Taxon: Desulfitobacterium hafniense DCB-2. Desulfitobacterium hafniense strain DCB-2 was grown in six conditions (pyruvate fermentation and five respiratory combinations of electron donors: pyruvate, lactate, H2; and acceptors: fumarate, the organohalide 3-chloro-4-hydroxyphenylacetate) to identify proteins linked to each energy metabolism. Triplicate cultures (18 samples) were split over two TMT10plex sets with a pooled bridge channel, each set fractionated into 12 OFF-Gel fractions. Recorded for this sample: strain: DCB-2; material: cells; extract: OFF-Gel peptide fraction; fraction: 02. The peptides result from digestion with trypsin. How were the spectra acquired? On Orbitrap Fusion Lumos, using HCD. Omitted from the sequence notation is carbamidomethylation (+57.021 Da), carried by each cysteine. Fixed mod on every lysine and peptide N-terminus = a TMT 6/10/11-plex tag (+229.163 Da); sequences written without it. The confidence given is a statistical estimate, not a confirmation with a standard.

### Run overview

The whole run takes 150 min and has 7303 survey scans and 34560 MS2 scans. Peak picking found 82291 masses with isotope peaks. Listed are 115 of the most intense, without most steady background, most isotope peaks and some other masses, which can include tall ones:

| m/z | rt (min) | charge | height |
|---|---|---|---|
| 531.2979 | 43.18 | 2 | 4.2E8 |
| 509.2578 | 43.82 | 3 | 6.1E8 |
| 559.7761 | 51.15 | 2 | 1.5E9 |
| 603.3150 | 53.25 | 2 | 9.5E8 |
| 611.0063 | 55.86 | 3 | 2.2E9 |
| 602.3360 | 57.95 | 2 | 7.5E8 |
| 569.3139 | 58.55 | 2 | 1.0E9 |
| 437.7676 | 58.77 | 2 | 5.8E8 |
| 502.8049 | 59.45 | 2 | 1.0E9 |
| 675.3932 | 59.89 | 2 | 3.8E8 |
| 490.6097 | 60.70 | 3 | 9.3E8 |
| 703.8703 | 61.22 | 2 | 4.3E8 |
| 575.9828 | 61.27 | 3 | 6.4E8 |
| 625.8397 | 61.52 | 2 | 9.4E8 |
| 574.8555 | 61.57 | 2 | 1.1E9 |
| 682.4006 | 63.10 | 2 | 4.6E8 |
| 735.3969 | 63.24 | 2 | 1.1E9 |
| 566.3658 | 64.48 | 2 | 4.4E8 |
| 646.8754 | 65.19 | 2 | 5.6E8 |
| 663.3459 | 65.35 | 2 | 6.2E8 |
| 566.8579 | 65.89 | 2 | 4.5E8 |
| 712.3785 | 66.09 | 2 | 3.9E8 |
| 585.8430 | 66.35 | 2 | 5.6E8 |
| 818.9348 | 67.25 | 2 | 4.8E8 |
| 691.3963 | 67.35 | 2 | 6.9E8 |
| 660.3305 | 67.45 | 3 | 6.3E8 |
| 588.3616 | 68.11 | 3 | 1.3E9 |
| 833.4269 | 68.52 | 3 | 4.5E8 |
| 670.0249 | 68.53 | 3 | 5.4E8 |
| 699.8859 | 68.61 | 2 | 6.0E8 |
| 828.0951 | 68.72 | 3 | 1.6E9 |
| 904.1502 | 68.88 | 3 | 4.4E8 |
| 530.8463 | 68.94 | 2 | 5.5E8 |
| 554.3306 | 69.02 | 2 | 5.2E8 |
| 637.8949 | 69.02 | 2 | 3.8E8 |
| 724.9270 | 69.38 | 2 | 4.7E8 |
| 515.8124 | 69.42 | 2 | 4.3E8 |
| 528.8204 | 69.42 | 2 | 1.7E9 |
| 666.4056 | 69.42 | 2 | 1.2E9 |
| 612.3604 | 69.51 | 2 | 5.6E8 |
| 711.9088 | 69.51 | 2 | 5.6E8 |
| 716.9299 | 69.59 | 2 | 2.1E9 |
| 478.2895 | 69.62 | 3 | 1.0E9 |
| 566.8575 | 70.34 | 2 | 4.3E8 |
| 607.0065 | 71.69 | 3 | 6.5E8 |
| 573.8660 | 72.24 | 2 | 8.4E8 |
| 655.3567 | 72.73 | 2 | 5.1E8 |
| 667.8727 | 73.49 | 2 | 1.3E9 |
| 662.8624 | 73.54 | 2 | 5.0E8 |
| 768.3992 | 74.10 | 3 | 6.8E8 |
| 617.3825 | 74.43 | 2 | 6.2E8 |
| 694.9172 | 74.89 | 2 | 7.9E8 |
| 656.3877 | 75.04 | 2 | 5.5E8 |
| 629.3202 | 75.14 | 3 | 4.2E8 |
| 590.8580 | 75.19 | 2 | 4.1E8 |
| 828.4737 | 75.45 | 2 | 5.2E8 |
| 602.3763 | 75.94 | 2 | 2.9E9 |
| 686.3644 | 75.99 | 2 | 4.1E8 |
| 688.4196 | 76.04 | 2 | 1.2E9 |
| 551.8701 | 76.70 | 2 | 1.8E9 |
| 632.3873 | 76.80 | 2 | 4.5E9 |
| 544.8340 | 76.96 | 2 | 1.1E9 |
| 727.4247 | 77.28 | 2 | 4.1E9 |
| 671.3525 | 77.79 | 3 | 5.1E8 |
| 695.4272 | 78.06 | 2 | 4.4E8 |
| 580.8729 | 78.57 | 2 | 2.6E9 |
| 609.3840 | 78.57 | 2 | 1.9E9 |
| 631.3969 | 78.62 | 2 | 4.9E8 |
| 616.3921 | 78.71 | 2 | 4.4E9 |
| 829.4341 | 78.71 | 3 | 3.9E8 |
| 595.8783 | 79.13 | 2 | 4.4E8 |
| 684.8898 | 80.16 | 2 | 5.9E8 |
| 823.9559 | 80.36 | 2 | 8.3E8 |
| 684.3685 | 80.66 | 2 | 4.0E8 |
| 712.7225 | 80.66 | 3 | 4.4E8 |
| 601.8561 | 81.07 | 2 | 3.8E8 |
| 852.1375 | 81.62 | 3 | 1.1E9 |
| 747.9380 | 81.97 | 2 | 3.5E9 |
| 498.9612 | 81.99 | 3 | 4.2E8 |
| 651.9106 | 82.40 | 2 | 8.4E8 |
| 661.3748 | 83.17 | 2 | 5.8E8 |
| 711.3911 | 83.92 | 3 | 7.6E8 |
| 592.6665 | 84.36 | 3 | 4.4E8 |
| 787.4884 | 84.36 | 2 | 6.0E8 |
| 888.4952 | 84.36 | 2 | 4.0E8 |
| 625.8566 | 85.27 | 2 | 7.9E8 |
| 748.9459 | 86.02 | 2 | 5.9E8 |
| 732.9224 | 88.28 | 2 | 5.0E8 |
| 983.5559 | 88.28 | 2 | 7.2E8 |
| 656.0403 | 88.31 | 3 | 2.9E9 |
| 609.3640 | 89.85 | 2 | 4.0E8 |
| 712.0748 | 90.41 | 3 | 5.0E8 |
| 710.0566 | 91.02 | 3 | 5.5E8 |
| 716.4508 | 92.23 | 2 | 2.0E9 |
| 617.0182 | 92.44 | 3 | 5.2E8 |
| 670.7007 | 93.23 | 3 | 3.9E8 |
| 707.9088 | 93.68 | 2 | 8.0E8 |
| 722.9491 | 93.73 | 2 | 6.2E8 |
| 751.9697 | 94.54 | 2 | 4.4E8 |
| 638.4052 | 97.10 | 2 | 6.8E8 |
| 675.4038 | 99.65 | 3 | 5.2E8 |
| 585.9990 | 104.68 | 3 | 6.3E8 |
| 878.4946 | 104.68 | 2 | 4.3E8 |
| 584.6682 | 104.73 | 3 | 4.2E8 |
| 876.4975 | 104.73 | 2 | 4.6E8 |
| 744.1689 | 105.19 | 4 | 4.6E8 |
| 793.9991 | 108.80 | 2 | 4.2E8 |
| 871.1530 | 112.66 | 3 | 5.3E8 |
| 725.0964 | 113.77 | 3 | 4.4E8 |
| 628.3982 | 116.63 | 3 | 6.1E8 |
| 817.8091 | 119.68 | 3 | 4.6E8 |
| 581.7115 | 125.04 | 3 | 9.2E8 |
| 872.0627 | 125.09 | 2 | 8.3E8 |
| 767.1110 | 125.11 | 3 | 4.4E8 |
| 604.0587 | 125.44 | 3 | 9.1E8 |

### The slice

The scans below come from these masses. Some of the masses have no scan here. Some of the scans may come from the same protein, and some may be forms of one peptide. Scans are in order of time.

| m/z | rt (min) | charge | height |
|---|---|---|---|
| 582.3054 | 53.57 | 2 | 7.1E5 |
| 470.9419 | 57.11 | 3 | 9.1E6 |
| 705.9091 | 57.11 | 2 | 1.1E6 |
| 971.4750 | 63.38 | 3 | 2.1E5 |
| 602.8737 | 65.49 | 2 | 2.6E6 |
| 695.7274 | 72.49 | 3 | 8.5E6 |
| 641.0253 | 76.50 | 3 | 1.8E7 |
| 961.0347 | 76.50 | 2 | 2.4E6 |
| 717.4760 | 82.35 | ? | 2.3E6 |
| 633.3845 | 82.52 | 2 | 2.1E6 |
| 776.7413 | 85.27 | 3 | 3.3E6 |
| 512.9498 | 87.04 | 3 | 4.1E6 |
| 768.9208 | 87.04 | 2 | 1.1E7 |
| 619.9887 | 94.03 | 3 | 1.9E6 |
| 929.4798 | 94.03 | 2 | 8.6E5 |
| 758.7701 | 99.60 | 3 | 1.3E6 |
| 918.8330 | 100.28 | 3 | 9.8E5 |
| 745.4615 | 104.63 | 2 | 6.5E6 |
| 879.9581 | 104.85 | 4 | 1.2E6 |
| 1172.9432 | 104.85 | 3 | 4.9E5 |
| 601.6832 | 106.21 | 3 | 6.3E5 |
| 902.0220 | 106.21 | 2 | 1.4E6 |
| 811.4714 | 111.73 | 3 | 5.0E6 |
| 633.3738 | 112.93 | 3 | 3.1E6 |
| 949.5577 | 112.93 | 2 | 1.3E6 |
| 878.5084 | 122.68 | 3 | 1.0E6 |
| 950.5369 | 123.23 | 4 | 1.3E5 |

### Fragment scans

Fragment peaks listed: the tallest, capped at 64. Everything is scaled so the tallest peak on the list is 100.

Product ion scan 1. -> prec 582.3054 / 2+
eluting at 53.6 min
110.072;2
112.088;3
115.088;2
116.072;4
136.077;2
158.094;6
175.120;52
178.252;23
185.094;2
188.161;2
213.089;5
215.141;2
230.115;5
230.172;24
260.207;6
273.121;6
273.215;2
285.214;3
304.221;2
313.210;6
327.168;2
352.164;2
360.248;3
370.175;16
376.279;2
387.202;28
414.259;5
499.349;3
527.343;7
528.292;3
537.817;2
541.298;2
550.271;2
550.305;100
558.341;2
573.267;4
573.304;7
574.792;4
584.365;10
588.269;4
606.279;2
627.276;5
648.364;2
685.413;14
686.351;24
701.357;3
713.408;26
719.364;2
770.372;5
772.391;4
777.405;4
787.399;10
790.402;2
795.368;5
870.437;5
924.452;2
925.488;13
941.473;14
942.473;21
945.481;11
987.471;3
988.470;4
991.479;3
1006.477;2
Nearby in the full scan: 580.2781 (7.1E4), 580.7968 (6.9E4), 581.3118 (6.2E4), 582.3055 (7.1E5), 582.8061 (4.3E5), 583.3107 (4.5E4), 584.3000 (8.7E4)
Fragment ions:
550.31,precursor-CH4SO²⁺
175.12,y1
387.20,y3
713.41,b5-CH4SO
686.35,y6
230.17,cleaved tag
370.18,y3-NH3
925.49,b7-CH4SO
787.40,y7
584.37,b4-CH4SO
573.30,precursor-H2O²⁺
527.34,b3-CH4SO
273.12,y2-NH3
158.09,y1-NH3
414.26,b2-CH4SO
770.37,y7-NH3
777.41,b5
573.27,y5
112.09,Imm-R-NH3
648.36,b4
Call: M(+15.99)TLGEPDR (0.99)
From: Hydrogenase, Fe-only (Dhaf_2037, B8FRF9)

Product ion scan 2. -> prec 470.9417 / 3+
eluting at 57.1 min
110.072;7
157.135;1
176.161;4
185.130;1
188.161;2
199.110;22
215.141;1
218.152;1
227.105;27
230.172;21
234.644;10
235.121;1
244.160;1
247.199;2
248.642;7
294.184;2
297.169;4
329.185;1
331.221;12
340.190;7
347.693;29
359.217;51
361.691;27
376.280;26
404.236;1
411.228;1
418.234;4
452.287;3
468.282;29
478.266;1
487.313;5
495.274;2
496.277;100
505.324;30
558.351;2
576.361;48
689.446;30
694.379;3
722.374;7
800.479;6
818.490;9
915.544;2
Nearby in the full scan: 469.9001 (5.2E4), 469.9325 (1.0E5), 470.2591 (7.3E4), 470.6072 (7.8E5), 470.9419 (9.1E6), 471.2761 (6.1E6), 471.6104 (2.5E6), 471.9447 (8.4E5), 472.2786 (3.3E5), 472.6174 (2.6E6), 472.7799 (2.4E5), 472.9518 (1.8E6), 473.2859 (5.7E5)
Fragment ions:
496.28,b2
359.22,b1
576.36,y3
505.32,y2
689.45,y4
468.28,a2
227.11,internal PE
361.69,b4²⁺
376.28,y1
199.11,internal PE-CO
230.17,cleaved tag
331.22,a1
818.49,y5
248.64,b2²⁺
722.37,b4
110.07,Imm-H
340.19,internal PEL
800.48,y5-H2O
487.31,y2-H2O
297.17,b3²⁺
418.23,b5²⁺
694.38,a4
915.54,y6
558.35,y3-H2O
157.14,internal LA-CO
235.12,internal HP
478.27,b2-H2O
411.23,internal PELA
185.13,internal LA
244.16,y2-H2O²⁺
Call: EHPELAEK (0.99)
From: Uncharacterized protein (Dhaf_0723, B8FW01)

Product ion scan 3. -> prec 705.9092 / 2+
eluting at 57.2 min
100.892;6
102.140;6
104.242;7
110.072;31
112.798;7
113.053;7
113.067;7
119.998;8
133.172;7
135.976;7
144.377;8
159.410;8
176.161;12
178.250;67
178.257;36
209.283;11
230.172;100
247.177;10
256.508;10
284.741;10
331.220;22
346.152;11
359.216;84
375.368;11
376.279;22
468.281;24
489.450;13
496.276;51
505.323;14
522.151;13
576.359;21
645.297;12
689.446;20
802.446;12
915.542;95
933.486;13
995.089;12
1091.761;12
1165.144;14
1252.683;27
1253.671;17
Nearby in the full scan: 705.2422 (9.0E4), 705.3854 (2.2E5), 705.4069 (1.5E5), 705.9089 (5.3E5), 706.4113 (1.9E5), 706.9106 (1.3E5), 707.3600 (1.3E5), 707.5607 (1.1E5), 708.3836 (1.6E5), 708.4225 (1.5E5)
The same neutral mass as scan 2, in a different charge state and at about the same time. Shared peaks include that scan's b1, b2, y1, y2, y3, y4 and y6.
Fragment ions:
230.17,cleaved tag
915.54,y6
359.22,b1
496.28,b2
110.07,Imm-H
468.28,a2
331.22,a1
376.28,y1
576.36,y3
689.45,y4
505.32,y2
Call: EHPELAEK (0.99)
From: Uncharacterized protein (Dhaf_0723, B8FW01)

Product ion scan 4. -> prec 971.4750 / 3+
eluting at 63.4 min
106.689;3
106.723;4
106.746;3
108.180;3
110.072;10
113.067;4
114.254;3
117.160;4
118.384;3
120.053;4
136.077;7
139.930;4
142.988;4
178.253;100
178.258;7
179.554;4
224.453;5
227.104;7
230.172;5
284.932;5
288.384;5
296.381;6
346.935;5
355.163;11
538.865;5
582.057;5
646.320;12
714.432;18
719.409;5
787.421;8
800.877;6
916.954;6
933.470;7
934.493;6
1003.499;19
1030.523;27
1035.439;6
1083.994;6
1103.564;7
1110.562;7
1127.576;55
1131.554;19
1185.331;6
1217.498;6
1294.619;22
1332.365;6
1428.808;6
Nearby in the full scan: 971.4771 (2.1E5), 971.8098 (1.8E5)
Fragment ions:
1127.58,y11
1030.52,y10
1294.62,b9
1003.50,b7
1131.55,b8
646.32,y6
355.16,internal PEQ
110.07,Imm-H
787.42,b5
1103.56,a8
136.08,Imm-Y
227.10,internal PE
933.47,y9
230.17,cleaved tag
Call: VQSQDSEQYPEQHPPTSVPGETSR (0.90)
From: ATP-dependent helicase/deoxyribonuclease subunit B (addB, B8FXD8)

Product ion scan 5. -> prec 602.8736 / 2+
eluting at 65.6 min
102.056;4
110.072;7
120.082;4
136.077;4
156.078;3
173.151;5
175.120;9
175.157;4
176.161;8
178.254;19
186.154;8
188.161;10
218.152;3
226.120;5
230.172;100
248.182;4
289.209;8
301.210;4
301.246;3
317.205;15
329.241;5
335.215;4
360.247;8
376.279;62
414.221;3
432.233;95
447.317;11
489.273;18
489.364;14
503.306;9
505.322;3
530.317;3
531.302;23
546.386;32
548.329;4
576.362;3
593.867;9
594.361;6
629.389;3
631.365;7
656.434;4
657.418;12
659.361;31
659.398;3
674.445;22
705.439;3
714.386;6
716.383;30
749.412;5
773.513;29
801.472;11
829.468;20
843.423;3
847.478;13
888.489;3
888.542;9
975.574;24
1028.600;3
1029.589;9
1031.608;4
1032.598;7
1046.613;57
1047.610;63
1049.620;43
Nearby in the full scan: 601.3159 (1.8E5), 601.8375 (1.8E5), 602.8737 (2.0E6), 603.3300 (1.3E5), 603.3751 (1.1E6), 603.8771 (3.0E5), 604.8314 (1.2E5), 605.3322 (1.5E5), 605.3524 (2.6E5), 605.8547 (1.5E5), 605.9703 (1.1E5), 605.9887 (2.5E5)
Fragment ions:
230.17,cleaved tag
432.23,b2
376.28,y1
546.39,y3
659.36,b4
716.38,b5
773.51,y5
531.30,b3
674.45,y4
829.47,b6
317.21,b1
489.36,y2
657.42,y4-NH3
801.47,a6
503.31,a3
593.87,precursor-H2O²⁺
888.54,y6
289.21,a1
631.37,a4
594.36,precursor-NH3²⁺
656.43,y4-H2O
414.22,b2-H2O
Call: SDVQGLK (0.99)
From: Uncharacterized protein (Dhaf_0076, B8FY40)

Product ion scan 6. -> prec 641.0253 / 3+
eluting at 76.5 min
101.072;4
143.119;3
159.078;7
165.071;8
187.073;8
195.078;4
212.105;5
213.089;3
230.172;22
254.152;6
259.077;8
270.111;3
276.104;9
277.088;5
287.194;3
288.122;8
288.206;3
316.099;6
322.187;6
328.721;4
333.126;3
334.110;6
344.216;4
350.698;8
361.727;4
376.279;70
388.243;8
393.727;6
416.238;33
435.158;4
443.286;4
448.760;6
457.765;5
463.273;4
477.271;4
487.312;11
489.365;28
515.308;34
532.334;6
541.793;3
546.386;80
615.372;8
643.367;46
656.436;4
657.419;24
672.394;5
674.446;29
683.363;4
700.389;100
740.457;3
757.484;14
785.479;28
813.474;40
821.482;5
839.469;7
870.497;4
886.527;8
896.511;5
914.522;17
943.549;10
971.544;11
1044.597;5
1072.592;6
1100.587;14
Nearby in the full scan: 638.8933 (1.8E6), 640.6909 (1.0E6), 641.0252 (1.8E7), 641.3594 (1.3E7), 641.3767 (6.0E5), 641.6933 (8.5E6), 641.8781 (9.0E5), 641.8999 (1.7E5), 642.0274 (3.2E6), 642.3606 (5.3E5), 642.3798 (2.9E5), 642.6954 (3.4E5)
Fragment ions:
700.39,b5
546.39,y3
376.28,y1
643.37,b4
813.47,b6
515.31,b3
416.24,b2
674.45,y4
489.37,y2
785.48,a6
657.42,y4-NH3
230.17,cleaved tag
914.52,b7
1100.59,b9
757.48,y5-CH4SO
971.54,b8
487.31,a3
943.55,a8
276.10,internal M(+15.99)Q
187.07,internal GE
615.37,a4
259.08,internal EM(+15.99)-H2O
288.12,internal TGE
388.24,a2
886.53,a7
159.08,internal TG
334.11,internal GEM(+15.99)
316.10,internal GEM(+15.99)-H2O
1072.59,a9
896.51,b7-H2O
277.09,internal EM(+15.99)
821.48,y5
672.39,a5
1044.60,y8-CH4SO
101.07,Imm-Q
683.36,b5-NH3
656.44,y4-H2O
435.16,internal TGEM(+15.99)
270.11,internal TGE-H2O
287.19,b1
333.13,internal M(+15.99)QG
Call: GEVQGLTGEM(+15.99)QGLK (0.99)
From: Uncharacterized protein (Dhaf_0076, B8FY40)

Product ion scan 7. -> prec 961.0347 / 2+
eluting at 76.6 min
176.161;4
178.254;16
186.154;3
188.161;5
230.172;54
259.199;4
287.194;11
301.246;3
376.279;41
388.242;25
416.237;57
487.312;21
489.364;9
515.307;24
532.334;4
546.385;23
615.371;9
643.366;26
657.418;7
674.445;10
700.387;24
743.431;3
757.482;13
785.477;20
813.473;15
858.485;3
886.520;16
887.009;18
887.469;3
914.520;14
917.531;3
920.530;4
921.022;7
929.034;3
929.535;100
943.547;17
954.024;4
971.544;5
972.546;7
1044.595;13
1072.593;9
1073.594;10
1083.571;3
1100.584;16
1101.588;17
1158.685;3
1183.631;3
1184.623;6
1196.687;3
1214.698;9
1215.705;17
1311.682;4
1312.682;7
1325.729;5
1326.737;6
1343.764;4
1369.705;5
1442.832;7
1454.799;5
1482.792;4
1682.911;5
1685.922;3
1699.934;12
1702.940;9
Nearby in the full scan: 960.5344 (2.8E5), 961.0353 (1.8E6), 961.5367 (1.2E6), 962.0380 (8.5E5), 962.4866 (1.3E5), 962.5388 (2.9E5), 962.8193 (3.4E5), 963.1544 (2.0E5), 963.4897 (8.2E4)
Same neutral mass as scan 6, in a different charge state and at about the same time. Shared peaks include that scan's b6, b7, b8, b9, y1, y2, y3 and y4.
Fragment ions:
416.24,b2
230.17,cleaved tag
376.28,y1
643.37,b4
388.24,a2
515.31,b3
700.39,b5
546.39,y3
487.31,a3
785.48,a6
943.55,a8
1101.59,b9 iso1
886.52,a7
1100.58,b9
813.47,b6
914.52,b7
1044.60,y8-CH4SO
757.48,y5-CH4SO
287.19,b1
674.45,y4
1073.59,a9 iso1
489.36,y2
1214.70,y10-CH4SO
615.37,a4
1072.59,a9
657.42,y4-NH3
971.54,b8
259.20,a1
1311.68,b11-CH4SO
929.03,precursor-CH4SO²⁺
1183.63,b10-CH4SO
Call: GEVQGLTGEM(+15.99)QGLK (0.99)
From: Uncharacterized protein (Dhaf_0076, B8FY40)

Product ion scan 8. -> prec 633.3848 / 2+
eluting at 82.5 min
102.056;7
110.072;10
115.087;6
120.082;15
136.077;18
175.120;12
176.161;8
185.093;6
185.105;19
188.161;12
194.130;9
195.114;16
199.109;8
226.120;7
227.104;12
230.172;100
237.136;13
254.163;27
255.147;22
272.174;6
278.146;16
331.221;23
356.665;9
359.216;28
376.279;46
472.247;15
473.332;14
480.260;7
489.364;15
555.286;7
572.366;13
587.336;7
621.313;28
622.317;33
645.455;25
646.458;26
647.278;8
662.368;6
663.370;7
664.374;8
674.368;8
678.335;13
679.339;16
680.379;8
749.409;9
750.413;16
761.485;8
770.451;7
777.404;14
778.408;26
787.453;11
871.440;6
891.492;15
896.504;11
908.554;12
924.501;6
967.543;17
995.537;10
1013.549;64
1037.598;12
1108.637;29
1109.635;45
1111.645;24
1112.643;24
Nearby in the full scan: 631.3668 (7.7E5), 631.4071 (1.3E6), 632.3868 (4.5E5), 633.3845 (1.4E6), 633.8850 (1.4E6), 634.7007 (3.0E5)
Fragment ions:
230.17,cleaved tag
376.28,y1
359.22,b1
621.31,b3
645.46,y4
331.22,a1
489.36,y2
120.08,Imm-F
777.40,b5
678.34,b4
749.41,a5
102.06,Imm-E
Call: EFDGVIK (0.95)
From: Aspartate ammonia-lyase (Dhaf_4355, B8FVF8)

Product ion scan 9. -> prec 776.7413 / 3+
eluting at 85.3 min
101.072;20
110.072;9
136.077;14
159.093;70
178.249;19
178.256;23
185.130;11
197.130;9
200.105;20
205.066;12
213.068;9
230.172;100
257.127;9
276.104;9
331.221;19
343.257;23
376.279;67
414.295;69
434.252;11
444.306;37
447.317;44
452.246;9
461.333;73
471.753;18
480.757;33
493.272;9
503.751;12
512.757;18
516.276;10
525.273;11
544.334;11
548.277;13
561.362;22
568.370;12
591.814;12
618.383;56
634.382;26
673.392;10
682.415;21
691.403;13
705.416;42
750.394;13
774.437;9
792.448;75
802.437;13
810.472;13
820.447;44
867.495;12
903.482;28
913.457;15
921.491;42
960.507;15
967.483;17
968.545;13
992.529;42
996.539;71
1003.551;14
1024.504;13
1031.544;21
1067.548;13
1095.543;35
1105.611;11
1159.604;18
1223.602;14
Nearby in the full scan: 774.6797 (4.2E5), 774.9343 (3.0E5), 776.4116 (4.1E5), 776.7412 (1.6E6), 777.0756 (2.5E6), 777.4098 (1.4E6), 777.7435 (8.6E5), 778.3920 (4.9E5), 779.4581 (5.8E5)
Fragment ions:
230.17,cleaved tag
376.28,y1
343.26,b1
913.46,b5
136.08,Imm-Y
750.39,b4
110.07,Imm-H
Call: LYDEYYGEANSPLAHK (0.90)
From: Hydrogenase, Fe-only (Dhaf_2037, B8FRF9)

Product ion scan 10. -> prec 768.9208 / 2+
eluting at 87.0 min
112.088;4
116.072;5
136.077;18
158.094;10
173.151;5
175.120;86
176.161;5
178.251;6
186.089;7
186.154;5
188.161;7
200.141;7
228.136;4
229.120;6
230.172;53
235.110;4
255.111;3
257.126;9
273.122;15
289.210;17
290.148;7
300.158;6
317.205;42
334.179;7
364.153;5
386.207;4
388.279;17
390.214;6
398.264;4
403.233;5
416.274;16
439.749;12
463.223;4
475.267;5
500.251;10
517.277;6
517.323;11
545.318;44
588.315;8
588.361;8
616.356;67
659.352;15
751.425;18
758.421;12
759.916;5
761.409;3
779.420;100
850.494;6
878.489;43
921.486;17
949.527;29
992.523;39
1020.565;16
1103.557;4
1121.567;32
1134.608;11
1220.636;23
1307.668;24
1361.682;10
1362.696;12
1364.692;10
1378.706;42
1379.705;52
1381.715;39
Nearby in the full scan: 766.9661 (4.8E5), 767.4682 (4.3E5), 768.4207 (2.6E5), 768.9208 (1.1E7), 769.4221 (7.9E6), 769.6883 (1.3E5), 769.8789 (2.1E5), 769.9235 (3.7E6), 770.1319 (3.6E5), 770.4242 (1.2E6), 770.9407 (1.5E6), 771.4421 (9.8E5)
Fragment ions:
779.42,b5
175.12,y1
616.36,b4
230.17,cleaved tag
545.32,b3
878.49,b6
317.21,b1
992.52,y9
1121.57,y10
949.53,b7
1220.64,y11
136.08,Imm-Y
751.43,a5
921.49,y8
388.28,a2
289.21,a1
416.27,b2
1020.57,b8
273.12,y2-NH3
659.35,y6
758.42,y7
1134.61,b9
517.32,a3
158.09,y1-NH3
500.25,y4-NH3
257.13,internal AAN
588.36,a4
588.32,y5
186.09,internal AN
290.15,y2
334.18,internal AYV
200.14,internal NI-CO
229.12,internal VE
300.16,internal VEA
517.28,y4
850.49,a6
364.15,internal EAY
403.23,y3
759.92,precursor-H2O²⁺
386.21,y3-NH3
463.22,internal VEAY
235.11,internal AY
112.09,Imm-R-NH3
398.26,b2-H2O
228.14,internal NI
1103.56,y10-H2O
761.41,b5-H2O
Call: SVEAYVAANIDR (0.99)
From: Prepilin-type N-terminal cleavage/methylation domain-containing protein (Dhaf_3556, B8FQB3)

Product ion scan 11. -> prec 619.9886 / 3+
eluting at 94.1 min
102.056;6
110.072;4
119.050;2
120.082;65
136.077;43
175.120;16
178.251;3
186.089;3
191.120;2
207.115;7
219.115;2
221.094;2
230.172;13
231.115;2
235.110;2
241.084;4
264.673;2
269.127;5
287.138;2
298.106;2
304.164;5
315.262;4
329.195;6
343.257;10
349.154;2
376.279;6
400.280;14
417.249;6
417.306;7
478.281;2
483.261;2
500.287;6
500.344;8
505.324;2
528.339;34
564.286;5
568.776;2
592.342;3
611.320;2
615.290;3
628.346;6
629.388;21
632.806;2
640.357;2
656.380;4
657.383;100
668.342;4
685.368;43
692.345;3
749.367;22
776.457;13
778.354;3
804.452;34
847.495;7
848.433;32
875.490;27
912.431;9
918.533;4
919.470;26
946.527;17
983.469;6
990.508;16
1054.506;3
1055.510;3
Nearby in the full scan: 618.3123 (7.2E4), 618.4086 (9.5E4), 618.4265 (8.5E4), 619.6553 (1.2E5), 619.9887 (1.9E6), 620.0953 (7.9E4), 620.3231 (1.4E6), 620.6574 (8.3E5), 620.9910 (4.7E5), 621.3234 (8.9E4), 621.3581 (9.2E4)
Fragment ions:
657.38,b4
120.08,Imm-F
685.37,y6-CH4SO
136.08,Imm-Y
528.34,b3
804.45,b5
848.43,y7-CH4SO
875.49,b6
919.47,y8-CH4SO
749.37,y6
629.39,a4
946.53,b7
175.12,y1
990.51,y9-CH4SO
400.28,b2
230.17,cleaved tag
776.46,a5
343.26,b1
912.43,y7
500.34,a3
207.12,internal AY-CO
847.50,a6
102.06,Imm-E
628.35,y5-CH4SO
500.29,y4-CH4SO
417.25,y3
983.47,y8
304.16,y2
564.29,y4
918.53,a7
315.26,a1
186.09,internal GQ
692.35,y5
1055.51,y9 iso1
1054.51,y9
219.12,internal FA
287.14,y2-NH3
191.12,internal FA-CO
640.36,b4-NH3
235.11,internal AY
349.15,internal YGQ
221.09,internal YG
Call: LGQEFAAYGQM(+15.99)LER (0.99)
From: Aspartate ammonia-lyase (Dhaf_4355, B8FVF8)

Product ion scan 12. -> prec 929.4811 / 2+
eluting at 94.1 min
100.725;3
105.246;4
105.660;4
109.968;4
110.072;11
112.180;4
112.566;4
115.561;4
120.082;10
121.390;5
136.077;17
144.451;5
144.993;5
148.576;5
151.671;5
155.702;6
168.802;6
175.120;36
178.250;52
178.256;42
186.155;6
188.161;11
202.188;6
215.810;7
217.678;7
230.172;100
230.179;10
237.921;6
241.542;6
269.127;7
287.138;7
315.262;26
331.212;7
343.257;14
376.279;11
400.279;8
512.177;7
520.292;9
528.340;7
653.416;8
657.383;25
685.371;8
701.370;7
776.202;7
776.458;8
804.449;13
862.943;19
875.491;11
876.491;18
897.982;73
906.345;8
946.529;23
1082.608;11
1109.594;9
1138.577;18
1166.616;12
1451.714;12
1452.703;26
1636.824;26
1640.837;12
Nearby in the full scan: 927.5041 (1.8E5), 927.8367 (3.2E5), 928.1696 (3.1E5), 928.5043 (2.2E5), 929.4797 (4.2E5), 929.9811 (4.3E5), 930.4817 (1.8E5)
Same neutral mass as scan 11, at another charge and at about the same time. The peaks in common include that scan's b1, b2, b3, b4, b5, b6, b7 and y1.
Fragment ions:
230.17,cleaved tag
175.12,y1
315.26,a1
657.38,b4
946.53,b7
136.08,Imm-Y
343.26,b1
804.45,b5
1451.71,y13-CH4SO
1166.62,b9
875.49,b6
120.08,Imm-F
1109.59,b8
400.28,b2
776.46,a5
685.37,y6-CH4SO
528.34,b3
287.14,y2-NH3
Call: LGQEFAAYGQM(+15.99)LER (0.99)
From: Aspartate ammonia-lyase (Dhaf_4355, B8FVF8)

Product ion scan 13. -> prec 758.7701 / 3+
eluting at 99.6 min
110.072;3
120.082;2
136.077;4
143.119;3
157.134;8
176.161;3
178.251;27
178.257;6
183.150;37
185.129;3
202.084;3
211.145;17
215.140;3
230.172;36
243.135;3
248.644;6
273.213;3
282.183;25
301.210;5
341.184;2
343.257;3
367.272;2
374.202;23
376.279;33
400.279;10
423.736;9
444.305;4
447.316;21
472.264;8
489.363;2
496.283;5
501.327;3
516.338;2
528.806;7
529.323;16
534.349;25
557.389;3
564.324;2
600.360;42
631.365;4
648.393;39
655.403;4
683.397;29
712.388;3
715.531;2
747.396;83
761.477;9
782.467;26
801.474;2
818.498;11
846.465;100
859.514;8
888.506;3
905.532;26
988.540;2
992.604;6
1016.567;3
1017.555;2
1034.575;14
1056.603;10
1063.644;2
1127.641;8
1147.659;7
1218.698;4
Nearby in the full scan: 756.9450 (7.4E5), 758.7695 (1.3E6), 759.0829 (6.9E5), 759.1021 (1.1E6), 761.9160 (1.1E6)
Fragment ions:
846.47,b6
747.40,b5
600.36,b4
648.39,y4
183.15,internal PI-CO
230.17,cleaved tag
376.28,y1
683.40,b5-CH4SO
782.47,b6-CH4SO
905.53,y7
534.35,y3
282.18,internal PIA
447.32,y2
211.15,internal PI
529.32,b3
1034.58,y8
818.50,y6
1056.60,b8
400.28,b2
761.48,y5
1127.64,b9
157.13,internal IA-CO
1147.66,y9
992.60,b8-CH4SO
301.21,b1
1218.70,y10
631.37,y4-NH3
243.14,internal IE
888.51,y7-NH3
215.14,internal IE-CO
1016.57,y8-H2O
501.33,a3
185.13,internal IA
273.21,a1
202.08,internal NS
1063.64,b9-CH4SO
801.47,y6-NH3
516.34,y3-H2O
1017.56,y8-NH3
Call: AVEAM(+15.99)VPIAIESGINSAK (0.99)
From: Uroporphyrinogen decarboxylase (URO-D) domain-containing protein (Dhaf_1604, B8FPC8)

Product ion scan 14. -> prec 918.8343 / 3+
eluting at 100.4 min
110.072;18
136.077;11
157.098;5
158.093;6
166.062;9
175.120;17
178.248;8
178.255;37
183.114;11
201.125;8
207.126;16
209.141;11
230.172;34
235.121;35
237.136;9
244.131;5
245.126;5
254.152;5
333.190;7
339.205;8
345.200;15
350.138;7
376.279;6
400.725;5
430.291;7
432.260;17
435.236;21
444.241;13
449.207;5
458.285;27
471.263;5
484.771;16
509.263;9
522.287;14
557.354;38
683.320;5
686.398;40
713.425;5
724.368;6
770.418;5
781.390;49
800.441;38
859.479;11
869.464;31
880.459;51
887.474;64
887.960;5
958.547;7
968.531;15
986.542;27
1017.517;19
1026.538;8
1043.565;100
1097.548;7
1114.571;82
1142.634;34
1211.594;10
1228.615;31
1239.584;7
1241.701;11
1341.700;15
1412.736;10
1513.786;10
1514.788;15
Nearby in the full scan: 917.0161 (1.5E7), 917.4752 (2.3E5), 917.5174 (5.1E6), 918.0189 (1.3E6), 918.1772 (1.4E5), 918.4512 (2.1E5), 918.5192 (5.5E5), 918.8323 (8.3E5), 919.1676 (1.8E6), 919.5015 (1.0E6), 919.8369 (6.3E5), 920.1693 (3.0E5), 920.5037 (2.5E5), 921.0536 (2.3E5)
Fragment ions:
1043.57,b8
1114.57,y10
887.47,b6
880.46,y8
781.39,y7
686.40,b4
557.35,b3
800.44,b5
235.12,internal PH
230.17,cleaved tag
1142.63,b9
869.46,b6-H2O
1228.62,y11
458.29,b2
986.54,b7
1017.52,y9
110.07,Imm-H
175.12,y1
432.26,y4
207.13,internal PH-CO
1514.79,y14 iso1
1341.70,y12
345.20,b1
968.53,b7-H2O
136.08,Imm-Y
209.14,internal HV-CO
183.11,internal VT-H2O
1241.70,b10
859.48,a6
1412.74,y13
1513.79,y14
1211.59,y11-NH3
509.26,y9²⁺
237.14,internal HV
1026.54,b8-NH3
201.13,internal VT
958.55,a7
430.29,a2
333.19,y3
1097.55,y10-NH3
350.14,internal GYE
724.37,y6
158.09,y1-NH3
449.21,internal VGYE
683.32,internal PHVGYE
157.10,internal VG
245.13,y2-NH3
244.13,internal SVG
Call: DLVENSVGVVTAINPHVGYEVASR (0.99)
From: Aspartate ammonia-lyase (Dhaf_4355, B8FVF8)

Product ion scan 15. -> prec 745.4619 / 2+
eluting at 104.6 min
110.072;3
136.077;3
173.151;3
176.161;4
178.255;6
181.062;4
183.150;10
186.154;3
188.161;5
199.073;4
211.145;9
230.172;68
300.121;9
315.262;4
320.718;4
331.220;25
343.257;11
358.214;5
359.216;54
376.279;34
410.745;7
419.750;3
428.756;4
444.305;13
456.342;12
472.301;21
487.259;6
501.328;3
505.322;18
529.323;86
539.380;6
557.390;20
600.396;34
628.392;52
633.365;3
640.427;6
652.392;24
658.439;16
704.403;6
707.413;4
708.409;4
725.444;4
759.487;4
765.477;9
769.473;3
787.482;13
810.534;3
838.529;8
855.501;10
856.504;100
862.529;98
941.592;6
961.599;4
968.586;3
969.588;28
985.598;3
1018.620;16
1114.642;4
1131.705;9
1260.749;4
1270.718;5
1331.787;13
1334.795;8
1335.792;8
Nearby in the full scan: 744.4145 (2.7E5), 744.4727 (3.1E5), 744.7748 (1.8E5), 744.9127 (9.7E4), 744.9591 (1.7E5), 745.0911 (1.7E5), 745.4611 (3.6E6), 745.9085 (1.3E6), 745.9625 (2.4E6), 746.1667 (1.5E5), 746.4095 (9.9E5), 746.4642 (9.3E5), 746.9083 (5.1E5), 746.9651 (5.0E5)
Fragment ions:
862.53,y5
529.32,b3
230.17,cleaved tag
359.22,b1
628.39,b4
600.40,a4
376.28,y1
331.22,a1
652.39,y3
472.30,b2
505.32,y2
1018.62,y7
444.31,a2
183.15,internal PL-CO
1131.71,y8
211.15,internal PL
765.48,y4
838.53,b6
487.26,internal PLFE
358.21,internal PLF
1114.64,b8
961.60,y6
725.44,b5
985.60,b7
810.53,a6
501.33,a3
Call: EIGVPLFEK (0.99)
From: Transcriptional regulator, LysR family (Dhaf_0620, B8FV40)

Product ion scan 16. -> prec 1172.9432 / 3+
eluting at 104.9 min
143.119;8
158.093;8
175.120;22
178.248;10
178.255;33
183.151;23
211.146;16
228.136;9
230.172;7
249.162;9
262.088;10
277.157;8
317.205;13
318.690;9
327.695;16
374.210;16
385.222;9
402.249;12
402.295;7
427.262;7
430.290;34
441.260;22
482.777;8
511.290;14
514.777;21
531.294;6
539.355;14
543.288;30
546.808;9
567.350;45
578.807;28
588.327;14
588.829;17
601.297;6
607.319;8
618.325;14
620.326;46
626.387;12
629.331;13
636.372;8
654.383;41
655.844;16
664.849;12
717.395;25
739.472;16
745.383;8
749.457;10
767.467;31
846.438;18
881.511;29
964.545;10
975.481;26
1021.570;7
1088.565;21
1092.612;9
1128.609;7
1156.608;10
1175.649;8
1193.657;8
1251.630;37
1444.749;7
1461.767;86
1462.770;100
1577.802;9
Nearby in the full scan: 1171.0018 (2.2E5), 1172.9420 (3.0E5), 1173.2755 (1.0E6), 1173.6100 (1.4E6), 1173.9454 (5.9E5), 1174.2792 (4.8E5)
Fragment ions:
1462.77,y12 iso1
1461.77,y12
620.33,b10-H2O²⁺
567.35,b3
654.38,b4
1251.63,y10
430.29,b2
767.47,b5
543.29,b8²⁺
881.51,b6
578.81,b9²⁺
975.48,y8
717.40,y6
183.15,internal PI-CO
441.26,b6²⁺
175.12,y1
1088.57,y9
514.78,b7²⁺
846.44,y7
211.15,internal PI
327.70,b4²⁺
374.21,internal PIY
655.84,b11-H2O²⁺
739.47,a5
539.36,a3
618.33,y5
317.21,b1
629.33,b10²⁺
664.85,b11²⁺
402.25,y3
626.39,a4
749.46,b5-H2O
262.09,internal NM(+15.99)
1156.61,b9
964.55,b7-CH4SO
385.22,y3-NH3
228.14,internal IN
249.16,internal IY-CO
318.69,b4-H2O²⁺
1092.61,b9-CH4SO
636.37,b4-H2O
277.16,internal IY
158.09,y1-NH3
1193.66,b10-CH4SO
745.38,internal PIYIEE
230.17,cleaved tag
402.30,a2
1444.75,y12-NH3
1128.61,a9
1021.57,b8-CH4SO
531.29,y4
601.30,y5-NH3
Call: SLHSINM(+15.99)GATAVGTGLNADPIYIEEVSENLR (0.99)
From: Aspartate ammonia-lyase (Dhaf_4355, B8FVF8)

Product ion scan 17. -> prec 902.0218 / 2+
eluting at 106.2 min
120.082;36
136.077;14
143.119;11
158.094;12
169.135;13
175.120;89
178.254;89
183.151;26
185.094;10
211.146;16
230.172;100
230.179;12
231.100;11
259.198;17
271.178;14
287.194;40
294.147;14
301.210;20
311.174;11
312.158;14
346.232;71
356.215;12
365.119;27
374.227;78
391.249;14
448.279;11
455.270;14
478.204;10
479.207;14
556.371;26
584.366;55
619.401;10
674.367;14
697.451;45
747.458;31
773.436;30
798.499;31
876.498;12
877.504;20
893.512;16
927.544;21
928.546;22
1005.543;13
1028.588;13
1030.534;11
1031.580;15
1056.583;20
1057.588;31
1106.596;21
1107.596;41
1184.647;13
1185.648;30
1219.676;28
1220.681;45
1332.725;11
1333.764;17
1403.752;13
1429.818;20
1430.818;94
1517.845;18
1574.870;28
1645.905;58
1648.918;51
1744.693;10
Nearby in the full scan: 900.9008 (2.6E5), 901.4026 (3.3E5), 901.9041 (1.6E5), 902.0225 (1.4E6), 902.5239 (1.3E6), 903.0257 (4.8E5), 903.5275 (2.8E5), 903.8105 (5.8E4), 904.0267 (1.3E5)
Fragment ions:
230.17,cleaved tag
175.12,y1
374.23,b2
346.23,a2
584.37,b4
697.45,b5
287.19,b1
120.08,Imm-F
747.46,y6
798.50,b6
1219.68,y10
183.15,internal PI-CO
556.37,a4
928.55,b7 iso1
927.54,b7
1106.60,y9
1056.58,b8
1429.82,y12
259.20,a1
893.51,precursor-NH3²⁺
211.15,internal PI
271.18,y2-NH3
1184.65,b9
1028.59,a8
1005.54,y8
876.50,y7
158.09,y1-NH3
356.22,b2-H2O
231.10,internal TE
185.09,internal SP
619.40,y5
Call: GSPILTEEQFALLR (0.99)
From: ATP-dependent helicase/deoxyribonuclease subunit B (addB, B8FXD8)

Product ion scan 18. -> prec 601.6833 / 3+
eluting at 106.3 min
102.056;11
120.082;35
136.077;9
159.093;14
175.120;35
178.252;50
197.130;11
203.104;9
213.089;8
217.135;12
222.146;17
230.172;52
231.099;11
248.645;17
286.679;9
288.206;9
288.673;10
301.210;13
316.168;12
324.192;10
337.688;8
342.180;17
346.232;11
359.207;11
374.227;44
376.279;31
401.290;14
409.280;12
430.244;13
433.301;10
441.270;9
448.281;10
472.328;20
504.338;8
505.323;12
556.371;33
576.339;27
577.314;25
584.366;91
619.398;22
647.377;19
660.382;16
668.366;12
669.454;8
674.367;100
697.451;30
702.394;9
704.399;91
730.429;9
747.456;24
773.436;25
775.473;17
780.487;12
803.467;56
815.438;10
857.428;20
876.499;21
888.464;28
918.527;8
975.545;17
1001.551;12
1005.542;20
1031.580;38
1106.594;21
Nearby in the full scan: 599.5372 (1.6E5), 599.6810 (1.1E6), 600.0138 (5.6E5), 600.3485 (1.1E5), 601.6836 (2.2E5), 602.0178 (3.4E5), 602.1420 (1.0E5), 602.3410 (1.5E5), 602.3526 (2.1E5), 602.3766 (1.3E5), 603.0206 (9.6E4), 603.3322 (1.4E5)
The same neutral mass as scan 17, at another charge and at about the same time. The peaks in common include scan 17's b4, b5, y1, y5, y6, y7, y8 and y9.
Fragment ions:
584.37,b4
230.17,cleaved tag
374.23,b2
175.12,y1
120.08,Imm-F
556.37,a4
697.45,b5
747.46,y6
619.40,y5
1106.59,y9
876.50,y7
472.33,y4
1005.54,y8
401.29,y3
430.24,y7-NH3²⁺
780.49,b6-H2O
102.06,Imm-E
346.23,a2
730.43,y6-NH3
288.21,y2
669.45,a5
Call: GSPILTEEQFALLR (0.99)
From: ATP-dependent helicase/deoxyribonuclease subunit B (addB, B8FXD8)

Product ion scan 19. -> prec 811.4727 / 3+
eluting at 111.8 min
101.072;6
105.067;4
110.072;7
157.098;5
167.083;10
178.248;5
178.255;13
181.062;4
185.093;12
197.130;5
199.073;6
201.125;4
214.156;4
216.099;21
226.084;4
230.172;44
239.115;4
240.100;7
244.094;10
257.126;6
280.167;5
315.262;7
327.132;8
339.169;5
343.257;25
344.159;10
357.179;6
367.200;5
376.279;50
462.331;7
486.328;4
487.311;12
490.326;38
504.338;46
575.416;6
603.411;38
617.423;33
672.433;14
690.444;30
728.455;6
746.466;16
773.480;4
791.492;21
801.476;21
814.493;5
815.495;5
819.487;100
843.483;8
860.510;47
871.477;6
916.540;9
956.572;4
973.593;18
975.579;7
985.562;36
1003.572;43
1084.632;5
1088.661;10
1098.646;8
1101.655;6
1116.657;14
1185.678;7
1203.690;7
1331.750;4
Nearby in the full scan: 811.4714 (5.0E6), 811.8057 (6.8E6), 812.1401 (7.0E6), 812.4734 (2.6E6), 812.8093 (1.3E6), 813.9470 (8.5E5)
Fragment ions:
819.49,b5
376.28,y1
860.51,y5
504.34,y2
230.17,cleaved tag
1003.57,b7
490.33,b2
603.41,b3
985.56,b7-H2O
617.42,y3
690.44,b4
343.26,b1
216.10,internal SQ
791.49,a5
801.48,b5-H2O
973.59,y6
746.47,y4
1116.66,b8
672.43,b4-H2O
487.31,y2-NH3
185.09,internal PS
167.08,internal PS-H2O
1088.66,a8
244.09,internal NE
344.16,internal SQQ
916.54,b6
1098.65,b8-H2O
843.48,y5-NH3
1203.69,b9
975.58,a7
315.26,a1
1185.68,b9-H2O
462.33,a2
575.42,a3
357.18,internal INE
257.13,internal QQ
101.07,Imm-Q
1101.66,y7
728.46,y4-H2O
339.17,internal INE-H2O
157.10,internal PS-CO
1084.63,y7-NH3
226.08,internal NE-H2O
956.57,y6-NH3
201.13,internal IS
1331.75,b10
486.33,y2-H2O
Call: LFISEPSISQQINELQK (0.99)
From: Transcriptional regulator, LysR family (Dhaf_0620, B8FV40)

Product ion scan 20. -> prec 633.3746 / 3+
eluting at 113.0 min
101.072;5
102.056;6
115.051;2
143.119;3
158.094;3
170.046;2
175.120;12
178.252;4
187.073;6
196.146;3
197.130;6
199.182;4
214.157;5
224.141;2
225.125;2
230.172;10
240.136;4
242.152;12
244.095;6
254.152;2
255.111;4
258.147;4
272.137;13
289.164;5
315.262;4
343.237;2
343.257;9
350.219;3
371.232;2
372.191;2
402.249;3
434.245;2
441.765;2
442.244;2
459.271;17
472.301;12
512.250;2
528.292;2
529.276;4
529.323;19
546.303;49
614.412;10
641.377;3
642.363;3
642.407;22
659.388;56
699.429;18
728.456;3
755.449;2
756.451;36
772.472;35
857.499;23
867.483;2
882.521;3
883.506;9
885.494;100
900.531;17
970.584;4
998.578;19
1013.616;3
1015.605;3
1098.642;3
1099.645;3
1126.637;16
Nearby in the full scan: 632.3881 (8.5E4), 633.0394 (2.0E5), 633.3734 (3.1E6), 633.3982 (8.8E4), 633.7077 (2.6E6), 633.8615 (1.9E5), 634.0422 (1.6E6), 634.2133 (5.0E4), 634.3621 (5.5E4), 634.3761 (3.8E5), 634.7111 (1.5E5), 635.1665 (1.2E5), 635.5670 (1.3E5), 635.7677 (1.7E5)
Fragment ions:
885.49,b7
659.39,y6
546.30,y5
756.45,b6
772.47,y7
857.50,a7
642.41,b4
529.32,b3
998.58,b8
699.43,b5
900.53,y8
459.27,y4
1126.64,b9
272.14,y2-NH3
242.15,internal LQ
472.30,b2
175.12,y1
230.17,cleaved tag
614.41,a4
883.51,y8-NH3
343.26,b1
244.10,internal GGE
102.06,Imm-E
187.07,internal EG
214.16,internal LQ-CO
289.16,y2
101.07,Imm-Q
315.26,a1
529.28,y5-NH3
258.15,internal ISG
970.58,a8
240.14,internal ISG-H2O
1099.65,a9 iso1
641.38,y6-H2O
642.36,y6-NH3
1098.64,a9
728.46,a6
1013.62,y9
158.09,y1-NH3
402.25,y3
882.52,y8-H2O
442.24,y4-NH3
755.45,y7-NH3
441.77,y8-H2O²⁺
528.29,y5-H2O
115.05,internal GG
372.19,internal SGIN
867.48,b7-H2O
371.23,internal IISG
Call: IEGLGGELQIISGINR (0.99)
From: Histidine kinase (Dhaf_0099, B8FY63)

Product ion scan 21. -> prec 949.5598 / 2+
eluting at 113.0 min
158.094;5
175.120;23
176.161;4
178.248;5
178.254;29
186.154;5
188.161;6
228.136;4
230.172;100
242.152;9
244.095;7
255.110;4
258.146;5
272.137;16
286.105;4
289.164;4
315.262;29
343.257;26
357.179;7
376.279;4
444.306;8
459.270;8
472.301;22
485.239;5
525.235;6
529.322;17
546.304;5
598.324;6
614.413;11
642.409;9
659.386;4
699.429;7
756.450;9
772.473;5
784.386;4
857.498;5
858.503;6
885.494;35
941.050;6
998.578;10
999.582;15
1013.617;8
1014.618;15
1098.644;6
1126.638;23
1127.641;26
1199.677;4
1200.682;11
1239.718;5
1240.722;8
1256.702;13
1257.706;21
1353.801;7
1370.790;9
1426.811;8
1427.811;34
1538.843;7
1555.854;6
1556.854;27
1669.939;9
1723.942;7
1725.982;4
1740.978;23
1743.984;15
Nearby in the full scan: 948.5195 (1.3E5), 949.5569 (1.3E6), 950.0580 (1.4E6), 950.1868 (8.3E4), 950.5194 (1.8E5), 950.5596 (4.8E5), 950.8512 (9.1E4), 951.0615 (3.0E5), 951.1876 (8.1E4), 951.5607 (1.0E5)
The same neutral mass as scan 20, at another charge and at about the same time. The peaks in common include that scan's b9, y1, y2, y4, y5, y6, y7 and y9.
Fragment ions:
230.17,cleaved tag
885.49,b7
315.26,a1
1127.64,b9 iso1
343.26,b1
1126.64,b9
175.12,y1
472.30,b2
529.32,b3
272.14,y2-NH3
1256.70,y12
614.41,a4
998.58,b8
242.15,internal LQ
756.45,b6
642.41,b4
444.31,a2
459.27,y4
1013.62,y9
1240.72,b10 iso1
1426.81,y14
244.10,internal GGE
699.43,b5
357.18,internal EGLG
941.05,precursor-NH3²⁺
1555.85,y15
1098.64,a9
1239.72,b10
546.30,y5
857.50,a7
772.47,y7
158.09,y1-NH3
258.15,internal ISG
659.39,y6
1199.68,y11
289.16,y2
228.14,internal IN
Call: IEGLGGELQIISGINR (0.99)
From: Histidine kinase (Dhaf_0099, B8FY63)

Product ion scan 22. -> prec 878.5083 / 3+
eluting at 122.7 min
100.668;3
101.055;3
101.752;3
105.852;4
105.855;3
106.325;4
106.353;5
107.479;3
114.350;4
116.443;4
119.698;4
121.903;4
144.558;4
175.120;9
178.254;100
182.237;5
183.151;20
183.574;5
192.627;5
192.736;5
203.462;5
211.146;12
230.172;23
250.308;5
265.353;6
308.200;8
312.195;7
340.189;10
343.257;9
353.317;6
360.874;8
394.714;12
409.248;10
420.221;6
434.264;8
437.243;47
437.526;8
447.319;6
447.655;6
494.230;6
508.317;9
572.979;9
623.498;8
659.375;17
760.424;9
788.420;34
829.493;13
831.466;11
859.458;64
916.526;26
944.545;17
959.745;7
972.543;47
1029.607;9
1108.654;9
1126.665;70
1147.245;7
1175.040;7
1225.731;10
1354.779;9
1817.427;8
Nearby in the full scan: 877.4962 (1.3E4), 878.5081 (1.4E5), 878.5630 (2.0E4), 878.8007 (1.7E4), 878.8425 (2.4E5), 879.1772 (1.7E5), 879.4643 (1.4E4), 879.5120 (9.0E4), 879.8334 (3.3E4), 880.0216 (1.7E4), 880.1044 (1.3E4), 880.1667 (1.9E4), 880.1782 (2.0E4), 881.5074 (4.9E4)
Fragment ions:
1126.67,y11
859.46,b6
972.54,b7
437.24,internal PPLE
788.42,b5
916.53,y9
230.17,cleaved tag
183.15,internal LP-CO
659.38,b4
944.55,a7
829.49,y8
211.15,internal LP
831.47,a6
1225.73,y12
340.19,internal PLE
1354.78,y13
175.12,y1
1108.65,y11-H2O
1029.61,y10
760.42,a5
434.26,b2
308.20,internal LPP
Call: FGPQEALPPLEVPLSGGNSLLLR (0.99)
From: ATP-dependent helicase/deoxyribonuclease subunit B (addB, B8FXD8)

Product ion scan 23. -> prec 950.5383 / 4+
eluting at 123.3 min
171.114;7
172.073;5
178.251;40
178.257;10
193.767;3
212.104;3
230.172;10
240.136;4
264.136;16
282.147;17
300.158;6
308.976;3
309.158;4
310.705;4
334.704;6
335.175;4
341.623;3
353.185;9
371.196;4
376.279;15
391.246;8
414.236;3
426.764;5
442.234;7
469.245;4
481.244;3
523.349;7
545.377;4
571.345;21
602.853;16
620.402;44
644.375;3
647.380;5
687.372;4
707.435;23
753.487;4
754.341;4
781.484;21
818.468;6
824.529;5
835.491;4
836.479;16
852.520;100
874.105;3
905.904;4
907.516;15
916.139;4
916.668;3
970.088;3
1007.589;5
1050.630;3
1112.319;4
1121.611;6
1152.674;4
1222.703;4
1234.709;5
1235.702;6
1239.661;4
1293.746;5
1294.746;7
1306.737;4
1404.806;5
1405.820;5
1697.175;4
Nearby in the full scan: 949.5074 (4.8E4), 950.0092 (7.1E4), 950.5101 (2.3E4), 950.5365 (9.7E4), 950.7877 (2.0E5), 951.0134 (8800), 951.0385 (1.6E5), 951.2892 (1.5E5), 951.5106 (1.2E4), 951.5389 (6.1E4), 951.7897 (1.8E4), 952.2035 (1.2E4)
Fragment ions:
852.52,b6
620.40,y3
707.44,y4
571.35,b3
781.48,b5
282.15,internal PTT-H2O
836.48,y5
907.52,y6
376.28,y1
230.17,cleaved tag
523.35,y2
442.23,internal PTTAA
171.11,internal AV
1235.70,y9 iso1
300.16,internal PTT
1121.61,y8
818.47,y5-H2O
1405.82,y11 iso1
824.53,a6
1404.81,y11
1234.71,y9
1293.75,b11
835.49,b6-NH3
753.49,a5
1222.70,b10
310.71,y3²⁺
371.20,internal APTT
212.10,internal NP
1050.63,b8
Call: LNNPLAPTTAAVSVGATATASTGVVAIDVAESPFK (0.90)
From: Prepilin-type N-terminal cleavage/methylation domain-containing protein (Dhaf_3556, B8FQB3)

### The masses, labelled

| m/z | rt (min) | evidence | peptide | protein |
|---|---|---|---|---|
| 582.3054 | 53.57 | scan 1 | M(+15.99)TLGEPDR | Hydrogenase, Fe-only (B8FRF9) |
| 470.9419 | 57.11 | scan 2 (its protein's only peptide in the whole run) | EHPELAEK | Uncharacterized protein (B8FW01) (rests on one peptide) |
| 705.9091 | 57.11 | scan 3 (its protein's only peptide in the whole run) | EHPELAEK | Uncharacterized protein (B8FW01) (rests on one peptide) |
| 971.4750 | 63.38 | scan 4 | VQSQDSEQYPEQHPPTSVPGETSR | addB |
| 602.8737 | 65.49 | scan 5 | SDVQGLK | Uncharacterized protein (B8FY40) |
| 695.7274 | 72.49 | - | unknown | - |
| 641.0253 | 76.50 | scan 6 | GEVQGLTGEM(+15.99)QGLK | Uncharacterized protein (B8FY40) |
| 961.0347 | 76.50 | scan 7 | GEVQGLTGEM(+15.99)QGLK | Uncharacterized protein (B8FY40) |
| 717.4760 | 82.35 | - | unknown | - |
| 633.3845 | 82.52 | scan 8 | EFDGVIK | Aspartate ammonia-lyase (B8FVF8) |
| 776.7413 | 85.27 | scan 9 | LYDEYYGEANSPLAHK | Hydrogenase, Fe-only (B8FRF9) |
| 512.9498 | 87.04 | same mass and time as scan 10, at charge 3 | SVEAYVAANIDR | Prepilin-type N-terminal cleavage/methylation domain-containing protein (B8FQB3) |
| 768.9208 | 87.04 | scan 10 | SVEAYVAANIDR | Prepilin-type N-terminal cleavage/methylation domain-containing protein (B8FQB3) |
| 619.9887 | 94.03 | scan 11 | LGQEFAAYGQM(+15.99)LER | Aspartate ammonia-lyase (B8FVF8) |
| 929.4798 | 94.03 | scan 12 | LGQEFAAYGQM(+15.99)LER | Aspartate ammonia-lyase (B8FVF8) |
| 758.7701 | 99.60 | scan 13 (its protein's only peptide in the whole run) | AVEAM(+15.99)VPIAIESGINSAK | Uroporphyrinogen decarboxylase (URO-D) domain-containing protein (B8FPC8) (rests on one peptide) |
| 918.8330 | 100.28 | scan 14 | DLVENSVGVVTAINPHVGYEVASR | Aspartate ammonia-lyase (B8FVF8) |
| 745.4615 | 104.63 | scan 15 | EIGVPLFEK | Transcriptional regulator, LysR family (B8FV40) |
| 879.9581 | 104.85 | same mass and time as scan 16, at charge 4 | SLHSINM(+15.99)GATAVGTGLNADPIYIEEVSENLR | Aspartate ammonia-lyase (B8FVF8) |
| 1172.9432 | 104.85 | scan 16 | SLHSINM(+15.99)GATAVGTGLNADPIYIEEVSENLR | Aspartate ammonia-lyase (B8FVF8) |
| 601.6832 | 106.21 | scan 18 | GSPILTEEQFALLR | addB |
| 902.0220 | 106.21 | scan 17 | GSPILTEEQFALLR | addB |
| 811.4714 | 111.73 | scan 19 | LFISEPSISQQINELQK | Transcriptional regulator, LysR family (B8FV40) |
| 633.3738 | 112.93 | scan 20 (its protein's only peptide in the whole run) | IEGLGGELQIISGINR | Histidine kinase (B8FY63) (rests on one peptide) |
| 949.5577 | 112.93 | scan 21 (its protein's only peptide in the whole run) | IEGLGGELQIISGINR | Histidine kinase (B8FY63) (rests on one peptide) |
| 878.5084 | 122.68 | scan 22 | FGPQEALPPLEVPLSGGNSLLLR | addB |
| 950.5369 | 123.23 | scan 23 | LNNPLAPTTAAVSVGATATASTGVVAIDVAESPFK | Prepilin-type N-terminal cleavage/methylation domain-containing protein (B8FQB3) |

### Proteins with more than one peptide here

- Scans 1 and 9: 2 peptides of Hydrogenase, Fe-only (Dhaf_2037, B8FRF9). These scans cover residues 410-417 and 1029-1044 of its 1150 residues.
- Scans 4, 17, 18 and 22: 3 peptides of ATP-dependent helicase/deoxyribonuclease subunit B (addB, B8FXD8). These scans cover residues 903-925, 1081-1094 and 1161-1184 of its 1218 residues.
- Scans 5, 6 and 7: 2 peptides of Uncharacterized protein (Dhaf_0076, B8FY40). These scans cover residues 35-48 and 56-62 of its 133 residues.
- Scans 8, 11, 12, 14 and 16: 4 peptides of Aspartate ammonia-lyase (Dhaf_4355, B8FVF8). These scans cover residues 173-179, 193-206, 217-247 and 396-419 of its 474 residues.
- Scans 10 and 23: 2 peptides of Prepilin-type N-terminal cleavage/methylation domain-containing protein (Dhaf_3556, B8FQB3). These scans cover residues 51-62 and 95-129 of its 153 residues.
- Scans 15 and 19: 2 peptides of Transcriptional regulator, LysR family (Dhaf_0620, B8FV40). These scans cover residues 25-50 of its 301 residues.